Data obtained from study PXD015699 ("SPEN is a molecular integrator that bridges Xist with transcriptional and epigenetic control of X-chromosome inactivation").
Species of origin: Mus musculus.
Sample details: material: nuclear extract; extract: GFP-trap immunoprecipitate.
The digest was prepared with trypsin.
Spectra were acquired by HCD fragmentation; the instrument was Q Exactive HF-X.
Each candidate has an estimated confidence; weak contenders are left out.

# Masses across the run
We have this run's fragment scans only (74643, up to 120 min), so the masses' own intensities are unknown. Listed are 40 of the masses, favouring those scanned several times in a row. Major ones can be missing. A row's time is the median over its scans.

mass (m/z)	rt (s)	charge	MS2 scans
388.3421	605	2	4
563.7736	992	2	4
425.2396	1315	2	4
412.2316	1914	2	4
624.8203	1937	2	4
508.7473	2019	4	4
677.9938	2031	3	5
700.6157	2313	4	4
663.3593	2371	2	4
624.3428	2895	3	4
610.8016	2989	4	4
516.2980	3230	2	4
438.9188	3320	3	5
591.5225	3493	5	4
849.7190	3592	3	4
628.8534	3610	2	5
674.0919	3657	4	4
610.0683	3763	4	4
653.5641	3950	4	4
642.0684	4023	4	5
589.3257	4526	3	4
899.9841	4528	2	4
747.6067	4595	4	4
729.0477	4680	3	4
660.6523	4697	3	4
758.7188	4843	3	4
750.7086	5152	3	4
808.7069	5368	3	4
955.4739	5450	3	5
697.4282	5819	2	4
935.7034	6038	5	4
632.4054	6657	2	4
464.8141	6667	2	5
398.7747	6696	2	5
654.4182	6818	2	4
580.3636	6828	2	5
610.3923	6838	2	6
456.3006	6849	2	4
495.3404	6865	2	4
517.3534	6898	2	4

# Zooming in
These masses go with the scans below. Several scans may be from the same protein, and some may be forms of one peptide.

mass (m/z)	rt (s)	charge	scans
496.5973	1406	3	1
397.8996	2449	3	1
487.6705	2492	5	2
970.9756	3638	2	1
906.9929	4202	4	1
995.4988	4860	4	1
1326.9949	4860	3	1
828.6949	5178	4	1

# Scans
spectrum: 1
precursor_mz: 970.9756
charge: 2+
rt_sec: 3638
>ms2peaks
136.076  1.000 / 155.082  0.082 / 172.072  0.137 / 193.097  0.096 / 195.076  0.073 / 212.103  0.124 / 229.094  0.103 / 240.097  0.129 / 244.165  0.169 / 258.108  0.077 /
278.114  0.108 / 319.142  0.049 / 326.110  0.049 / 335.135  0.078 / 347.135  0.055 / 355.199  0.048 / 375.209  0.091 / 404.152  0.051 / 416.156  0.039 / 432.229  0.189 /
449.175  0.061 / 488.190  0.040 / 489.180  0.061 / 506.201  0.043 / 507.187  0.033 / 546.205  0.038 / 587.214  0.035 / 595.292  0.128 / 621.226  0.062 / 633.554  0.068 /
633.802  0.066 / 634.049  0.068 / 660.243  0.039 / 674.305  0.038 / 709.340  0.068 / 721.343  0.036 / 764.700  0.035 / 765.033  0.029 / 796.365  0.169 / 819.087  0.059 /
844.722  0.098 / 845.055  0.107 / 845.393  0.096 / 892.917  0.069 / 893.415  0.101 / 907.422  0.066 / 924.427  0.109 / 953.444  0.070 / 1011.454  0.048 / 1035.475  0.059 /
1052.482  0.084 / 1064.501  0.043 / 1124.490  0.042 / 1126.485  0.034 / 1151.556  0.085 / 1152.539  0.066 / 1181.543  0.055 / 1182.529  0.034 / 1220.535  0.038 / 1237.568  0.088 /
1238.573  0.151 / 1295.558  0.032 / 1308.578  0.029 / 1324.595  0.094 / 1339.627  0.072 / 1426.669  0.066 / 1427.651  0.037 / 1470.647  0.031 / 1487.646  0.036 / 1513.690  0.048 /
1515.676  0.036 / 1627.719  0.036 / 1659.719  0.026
Ions assigned: 244.165 = y2; 1238.573 = y11; 1324.595 = b13-NH3; 1151.556 = y10; 1339.627 = y12; 1426.669 = y13; 355.199 = y3-H2O; 1513.690 = y14; 1064.501 = y9; 1627.719 = y15
Proposed sequence: LSLNSSTSSETSFNLEPK
Confidence: 90%
Next best: -
Protein: HAUS augmin-like complex, subunit 6 (Haus6, Q6NV99)

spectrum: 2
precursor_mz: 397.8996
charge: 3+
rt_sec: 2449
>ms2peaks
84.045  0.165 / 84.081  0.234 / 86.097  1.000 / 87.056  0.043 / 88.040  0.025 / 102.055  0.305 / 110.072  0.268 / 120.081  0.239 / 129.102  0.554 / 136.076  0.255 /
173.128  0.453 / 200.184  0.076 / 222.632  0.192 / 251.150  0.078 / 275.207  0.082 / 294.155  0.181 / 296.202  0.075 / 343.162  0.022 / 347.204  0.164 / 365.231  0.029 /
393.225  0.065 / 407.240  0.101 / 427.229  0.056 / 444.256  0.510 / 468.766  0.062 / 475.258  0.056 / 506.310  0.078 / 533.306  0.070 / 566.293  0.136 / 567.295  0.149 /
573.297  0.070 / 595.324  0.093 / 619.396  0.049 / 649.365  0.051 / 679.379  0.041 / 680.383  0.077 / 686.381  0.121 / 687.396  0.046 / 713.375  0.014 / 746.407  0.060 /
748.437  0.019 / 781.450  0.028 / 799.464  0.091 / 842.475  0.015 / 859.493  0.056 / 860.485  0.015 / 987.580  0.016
Ions assigned: 86.097 = imm L/I; 129.102 = a2; 444.256 = y4; 102.055 = imm E; 110.072 = imm H; 222.632 = y4 2+; 294.155 = int GVH; 84.045 = imm E-H2O; 347.204 = y3; 686.381 = y6; 407.240 = int GVHL; 799.464 = y7; 506.310 = b5; 251.150 = int HL; 573.297 = y5; 393.225 = b4; 468.766 = y8 2+; 427.229 = y4-NH3; 619.396 = b6; 365.231 = a4; 781.450 = y7-H2O; 748.437 = b7
Proposed sequence: VGVHLLEPATR
Confidence: 99%
Next best: -
Protein: Proline-rich protein 12 (Prr12, E9PYL2)

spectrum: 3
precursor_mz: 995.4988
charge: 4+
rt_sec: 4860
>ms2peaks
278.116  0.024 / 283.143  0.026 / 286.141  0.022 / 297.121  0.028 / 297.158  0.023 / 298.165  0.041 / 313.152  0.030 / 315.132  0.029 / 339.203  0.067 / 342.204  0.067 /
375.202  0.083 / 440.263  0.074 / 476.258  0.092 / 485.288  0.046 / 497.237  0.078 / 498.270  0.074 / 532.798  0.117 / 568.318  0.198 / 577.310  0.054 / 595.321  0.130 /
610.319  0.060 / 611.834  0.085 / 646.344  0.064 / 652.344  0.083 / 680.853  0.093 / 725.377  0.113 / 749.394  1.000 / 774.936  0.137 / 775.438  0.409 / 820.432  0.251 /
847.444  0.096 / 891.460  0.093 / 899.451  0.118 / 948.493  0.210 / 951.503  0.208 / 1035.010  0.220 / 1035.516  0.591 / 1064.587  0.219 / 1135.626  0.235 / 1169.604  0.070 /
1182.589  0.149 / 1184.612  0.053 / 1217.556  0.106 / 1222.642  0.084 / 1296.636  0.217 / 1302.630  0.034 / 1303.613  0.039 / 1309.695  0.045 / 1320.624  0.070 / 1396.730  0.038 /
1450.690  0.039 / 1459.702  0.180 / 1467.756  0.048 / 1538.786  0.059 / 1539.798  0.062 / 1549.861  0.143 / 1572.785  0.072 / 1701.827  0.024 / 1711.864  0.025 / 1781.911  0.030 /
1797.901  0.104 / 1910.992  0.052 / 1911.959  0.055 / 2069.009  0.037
Ions assigned: 749.394 = y7; 1035.516 = y11; 820.432 = y8; 1135.626 = b10; 1035.010 = y20 2+; 1064.587 = b9; 1296.636 = y13; 948.493 = y10; 951.503 = b8; 568.318 = b10 2+; 1459.702 = y14; 1182.589 = y12; 595.321 = y5; 899.451 = y17 2+; 532.798 = b9 2+; 725.377 = b14-H2O 2+; 1797.901 = y17; 847.444 = b17-NH3 2+; 891.460 = y9; 476.258 = b8 2+; 611.834 = b11 2+; 1222.642 = b11; 375.202 = y7 2+; 652.344 = y6; 497.237 = int PSSPQ; 498.270 = y4; 1572.785 = y15; 339.203 = int PQL; 646.344 = b12-H2O 2+; 1539.798 = b15 iso1; 610.319 = int PSSPQL; 1538.786 = b15; 577.310 = b5; 1910.992 = b19; 1467.756 = b14; 1309.695 = b12; 298.165 = y5 2+; 1396.730 = b13; 2069.009 = y20; 313.152 = int SPQ; 1781.911 = b18; 1701.827 = y34 2+; 278.116 = int YN; 297.158 = int GAAP
Proposed sequence: HLPTQFNLLASSSAATAAEPSSPQLYNFSGAAPGPPPER
Confidence: 99%
Next best: -
Protein: Proline-rich protein 12 (Prr12, E9PYL2)

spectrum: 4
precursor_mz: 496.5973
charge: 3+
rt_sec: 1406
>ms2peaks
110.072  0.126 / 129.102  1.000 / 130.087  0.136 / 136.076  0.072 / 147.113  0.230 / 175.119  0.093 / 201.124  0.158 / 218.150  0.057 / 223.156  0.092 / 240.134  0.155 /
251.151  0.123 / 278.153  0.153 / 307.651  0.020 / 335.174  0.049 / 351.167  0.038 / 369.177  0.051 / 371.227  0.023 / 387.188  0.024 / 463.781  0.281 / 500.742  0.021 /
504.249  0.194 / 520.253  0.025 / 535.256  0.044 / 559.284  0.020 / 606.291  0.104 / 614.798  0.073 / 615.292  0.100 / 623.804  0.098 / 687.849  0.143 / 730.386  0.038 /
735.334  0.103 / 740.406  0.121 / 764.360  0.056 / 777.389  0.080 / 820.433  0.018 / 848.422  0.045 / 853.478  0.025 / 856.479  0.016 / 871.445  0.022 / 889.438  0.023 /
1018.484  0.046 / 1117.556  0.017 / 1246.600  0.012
Ions assigned: 129.102 = y1-H2O; 147.113 = y1; 504.249 = y4; 278.153 = y2; 687.849 = y11 2+; 130.087 = y1-NH3; 623.804 = y10 2+; 614.798 = y10-H2O 2+; 369.177 = int EEK-H2O; 1018.484 = y8; 387.188 = int EEK; 371.227 = b3; 889.438 = y7; 500.742 = y8-H2O 2+; 307.651 = y5-H2O 2+; 559.284 = y9 2+; 1117.556 = y9; 856.479 = b7; 1246.600 = y10
Proposed sequence: IKEVEEKQPEMK
Confidence: 99%
Next best: -
Protein: Proline-rich protein 12 (Prr12, E9PYL2)

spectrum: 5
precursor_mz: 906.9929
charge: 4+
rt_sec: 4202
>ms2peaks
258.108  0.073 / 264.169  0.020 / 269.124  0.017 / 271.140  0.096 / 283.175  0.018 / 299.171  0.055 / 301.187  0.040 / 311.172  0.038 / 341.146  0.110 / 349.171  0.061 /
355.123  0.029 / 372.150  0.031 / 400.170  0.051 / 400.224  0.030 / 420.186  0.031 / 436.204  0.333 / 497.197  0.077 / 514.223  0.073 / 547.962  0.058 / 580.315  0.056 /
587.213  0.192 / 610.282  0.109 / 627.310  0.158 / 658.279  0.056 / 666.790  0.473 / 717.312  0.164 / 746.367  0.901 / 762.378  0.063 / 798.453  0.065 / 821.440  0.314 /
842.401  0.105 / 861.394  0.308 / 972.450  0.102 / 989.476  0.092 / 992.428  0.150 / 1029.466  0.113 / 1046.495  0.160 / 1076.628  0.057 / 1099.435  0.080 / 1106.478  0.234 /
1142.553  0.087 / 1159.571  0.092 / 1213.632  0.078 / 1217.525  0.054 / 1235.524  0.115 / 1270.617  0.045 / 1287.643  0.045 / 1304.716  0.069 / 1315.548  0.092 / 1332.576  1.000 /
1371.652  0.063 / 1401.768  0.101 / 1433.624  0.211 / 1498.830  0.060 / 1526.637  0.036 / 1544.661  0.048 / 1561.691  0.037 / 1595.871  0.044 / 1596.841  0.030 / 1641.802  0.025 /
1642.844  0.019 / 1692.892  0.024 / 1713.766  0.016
Ions assigned: 821.440 = b16 2+; 1401.768 = y12; 1304.716 = y11; 1498.830 = y13; 547.962 = b16 3+; 1076.628 = y9; 580.315 = b17 3+; 1595.871 = y14
Proposed sequence: VGVHLLEPATRDGAPQPPPPPPPPMPLQLEAHLR
Confidence: 60%
Next best: -
Protein: Proline-rich protein 12 (Prr12, E9PYL2), if the peptide is right
Further peaks fit a co-eluting peptide: AAQENLNTFGLQTPENMDPNVSDSK, 3+, precursor 907.42. Ions: 271.140 = b3; 349.171 = y3; 436.204 = y4; 514.223 = b5; 627.310 = b6; 746.367 = y7; 842.401 = b8; 861.394 = y8; 989.476 = b9; 1046.495 = b10; 1106.478 = y10; 1159.571 = b11; 1235.524 = y11; 1332.576 = y12; 1433.624 = y13; 1561.691 = y14

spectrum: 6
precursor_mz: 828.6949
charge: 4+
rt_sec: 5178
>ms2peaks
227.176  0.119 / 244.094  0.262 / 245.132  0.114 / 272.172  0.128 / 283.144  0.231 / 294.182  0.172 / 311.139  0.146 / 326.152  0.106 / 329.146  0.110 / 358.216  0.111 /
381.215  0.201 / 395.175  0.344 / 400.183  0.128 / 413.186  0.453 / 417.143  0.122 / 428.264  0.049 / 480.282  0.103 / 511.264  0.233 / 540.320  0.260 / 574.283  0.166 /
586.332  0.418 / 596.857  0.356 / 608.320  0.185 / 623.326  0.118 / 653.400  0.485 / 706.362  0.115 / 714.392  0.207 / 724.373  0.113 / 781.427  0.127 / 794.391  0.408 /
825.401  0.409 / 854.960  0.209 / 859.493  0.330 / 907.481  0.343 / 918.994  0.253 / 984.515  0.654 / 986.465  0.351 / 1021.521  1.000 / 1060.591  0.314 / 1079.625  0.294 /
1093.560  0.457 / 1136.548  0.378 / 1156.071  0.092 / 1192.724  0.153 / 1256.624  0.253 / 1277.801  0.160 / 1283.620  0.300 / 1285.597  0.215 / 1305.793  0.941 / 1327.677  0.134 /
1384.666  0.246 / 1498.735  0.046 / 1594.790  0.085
Ions assigned: 1021.521 = y9; 1305.793 = b12; 653.400 = b12 2+; 413.186 = int PPMS; 825.401 = y7; 1136.548 = y10; 596.857 = b11 2+; 859.493 = b16 2+; 1283.620 = y11; 1079.625 = b10; 540.320 = b10 2+; 1384.666 = y12; 511.264 = y9 2+; 381.215 = y3; 1277.801 = a12; 227.176 = b2; 623.326 = int PPMSPL; 326.152 = int PPM; 480.282 = y4; 1594.790 = y14
Proposed sequence: LIKDRPAAVDLLPPMSPLTFDPVSEEVYAK
Confidence: 90%
Next best: -
Protein: HAUS augmin-like complex, subunit 6 (Haus6, Q6NV99)

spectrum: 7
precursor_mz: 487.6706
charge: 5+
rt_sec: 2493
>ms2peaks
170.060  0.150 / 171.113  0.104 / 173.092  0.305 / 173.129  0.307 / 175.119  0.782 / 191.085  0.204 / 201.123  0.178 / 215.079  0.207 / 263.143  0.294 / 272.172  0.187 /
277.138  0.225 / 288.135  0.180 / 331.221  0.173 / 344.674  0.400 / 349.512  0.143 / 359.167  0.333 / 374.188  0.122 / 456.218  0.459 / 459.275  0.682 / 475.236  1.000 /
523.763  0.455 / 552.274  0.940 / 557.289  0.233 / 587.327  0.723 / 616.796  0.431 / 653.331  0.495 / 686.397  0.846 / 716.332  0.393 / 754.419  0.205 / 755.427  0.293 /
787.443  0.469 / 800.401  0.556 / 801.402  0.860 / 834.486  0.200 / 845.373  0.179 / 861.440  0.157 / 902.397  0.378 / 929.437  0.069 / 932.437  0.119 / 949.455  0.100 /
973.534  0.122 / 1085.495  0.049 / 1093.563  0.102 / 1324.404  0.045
Ions assigned: 175.119 = y1; 587.327 = y11 2+; 754.419 = y7-NH3; 834.486 = b8; 272.172 = y2; 973.534 = y9; 1093.563 = b11
Proposed sequence: IRPLEGPAMAGPASITTDGAKKPR
Confidence: 90%
Next best: -
Protein: Proline-rich protein 12 (Prr12, E9PYL2)
Further peaks fit a co-eluting peptide: SDRPPYEGPPMFGGERR, 4+, precursor 487.73. Ions: 331.221 = y2; 359.167 = b3; 456.218 = b4; 716.332 = b6; 845.373 = b7; 902.397 = b8

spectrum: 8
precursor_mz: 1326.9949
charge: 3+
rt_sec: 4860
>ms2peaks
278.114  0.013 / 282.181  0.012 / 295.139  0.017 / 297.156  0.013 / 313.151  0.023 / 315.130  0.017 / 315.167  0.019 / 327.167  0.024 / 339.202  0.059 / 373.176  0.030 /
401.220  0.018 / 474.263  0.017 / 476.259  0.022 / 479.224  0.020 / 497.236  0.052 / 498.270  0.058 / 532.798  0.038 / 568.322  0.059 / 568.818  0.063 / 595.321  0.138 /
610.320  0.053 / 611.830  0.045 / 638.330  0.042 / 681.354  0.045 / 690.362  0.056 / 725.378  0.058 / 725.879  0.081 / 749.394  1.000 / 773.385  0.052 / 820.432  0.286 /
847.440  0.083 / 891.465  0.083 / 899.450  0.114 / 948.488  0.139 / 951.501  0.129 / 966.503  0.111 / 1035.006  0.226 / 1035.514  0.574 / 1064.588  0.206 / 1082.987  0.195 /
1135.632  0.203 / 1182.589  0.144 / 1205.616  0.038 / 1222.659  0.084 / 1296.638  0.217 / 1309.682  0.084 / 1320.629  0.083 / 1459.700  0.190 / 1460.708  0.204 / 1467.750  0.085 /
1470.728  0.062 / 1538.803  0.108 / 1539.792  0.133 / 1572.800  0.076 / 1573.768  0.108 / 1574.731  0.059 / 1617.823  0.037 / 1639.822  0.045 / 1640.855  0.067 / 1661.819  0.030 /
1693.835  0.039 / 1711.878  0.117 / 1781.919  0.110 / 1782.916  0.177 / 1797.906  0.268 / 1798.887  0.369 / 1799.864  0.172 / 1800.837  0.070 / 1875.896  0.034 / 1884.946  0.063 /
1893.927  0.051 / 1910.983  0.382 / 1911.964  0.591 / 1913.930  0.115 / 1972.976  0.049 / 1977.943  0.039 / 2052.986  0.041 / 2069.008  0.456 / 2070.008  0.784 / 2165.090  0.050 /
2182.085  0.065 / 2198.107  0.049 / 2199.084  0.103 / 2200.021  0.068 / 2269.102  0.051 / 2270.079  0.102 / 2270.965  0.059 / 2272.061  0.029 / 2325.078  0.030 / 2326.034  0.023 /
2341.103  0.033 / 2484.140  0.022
The same neutral mass as scan 3, in a different charge state and at about the same time. Shared peaks include that scan's y12, y13, y14, y15, y17, y17 2+, y20 and y20 2+.
Ions assigned: 749.394 = y7; 2070.008 = y20 iso1; 1035.514 = y11; 2069.008 = y20; 1910.983 = b19; 820.432 = y8; 1797.906 = y17; 1035.006 = y20 2+; 1296.638 = y13; 1064.588 = b9; 1460.708 = y14 iso1; 1135.632 = b10; 1459.700 = y14; 1782.916 = b18 iso1; 1182.589 = y12; 948.488 = y10; 595.321 = y5; 951.501 = b8; 899.450 = y17 2+; 1781.919 = b18; 1538.803 = b15; 1467.750 = b14; 1309.682 = b12; 1222.659 = b11; 847.440 = b17-NH3 2+; 891.465 = y9; 725.879 = b14-NH3 2+; 1572.800 = y15; 2182.085 = b22; 1884.946 = y18; 568.818 = b10 2+ iso1; 568.322 = b10 2+; 339.202 = int PQL; 498.270 = y4; 725.378 = b14-H2O 2+; 690.362 = b13-NH3 2+; 610.320 = int PSSPQL; 497.236 = int PSSPQ; 1893.927 = b19-NH3; 2269.102 = y22; 2165.090 = b22-NH3; 1639.822 = b16; 611.830 = b11 2+; 1693.835 = b17-NH3; 532.798 = b9 2+; 1205.616 = b11-NH3; 327.167 = int PTQ; 313.151 = int SPQ; 476.259 = b8 2+; 315.167 = int AATA; 401.220 = y3; 295.139 = int SPQ-H2O; 278.114 = int YN; 297.156 = int GAAP
Proposed sequence: HLPTQFNLLASSSAATAAEPSSPQLYNFSGAAPGPPPER
Confidence: 99%
Next best: -
Protein: Proline-rich protein 12 (Prr12, E9PYL2)

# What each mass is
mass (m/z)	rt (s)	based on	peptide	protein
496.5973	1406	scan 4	IKEVEEKQPEMK	Prr12
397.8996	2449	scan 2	VGVHLLEPATR	Prr12
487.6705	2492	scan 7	IRPLEGPAMAGPASITTDGAKKPR	Prr12
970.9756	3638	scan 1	LSLNSSTSSETSFNLEPK	Haus6
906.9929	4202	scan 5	VGVHLLEPATRDGAPQPPPPPPPPMPLQLEAHLR (uncertain)	Prr12, if the peptide is right
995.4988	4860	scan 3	HLPTQFNLLASSSAATAAEPSSPQLYNFSGAAPGPPPER	Prr12
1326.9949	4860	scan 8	HLPTQFNLLASSSAATAAEPSSPQLYNFSGAAPGPPPER	Prr12
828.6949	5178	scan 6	LIKDRPAAVDLLPPMSPLTFDPVSEEVYAK	Haus6

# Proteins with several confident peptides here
- Scans 1 and 6: 2 peptides of HAUS augmin-like complex, subunit 6 (Haus6, Q6NV99). These scans cover residues 390-419 and 770-787 of its 933 residues.
- Scans 2, 3, 4, 7 and 8: 4 peptides of Proline-rich protein 12 (Prr12, E9PYL2). These scans cover residues 240-278, 816-826, 1169-1192 and 1258-1269 of its 2035 residues. Scan 5 may belong here too.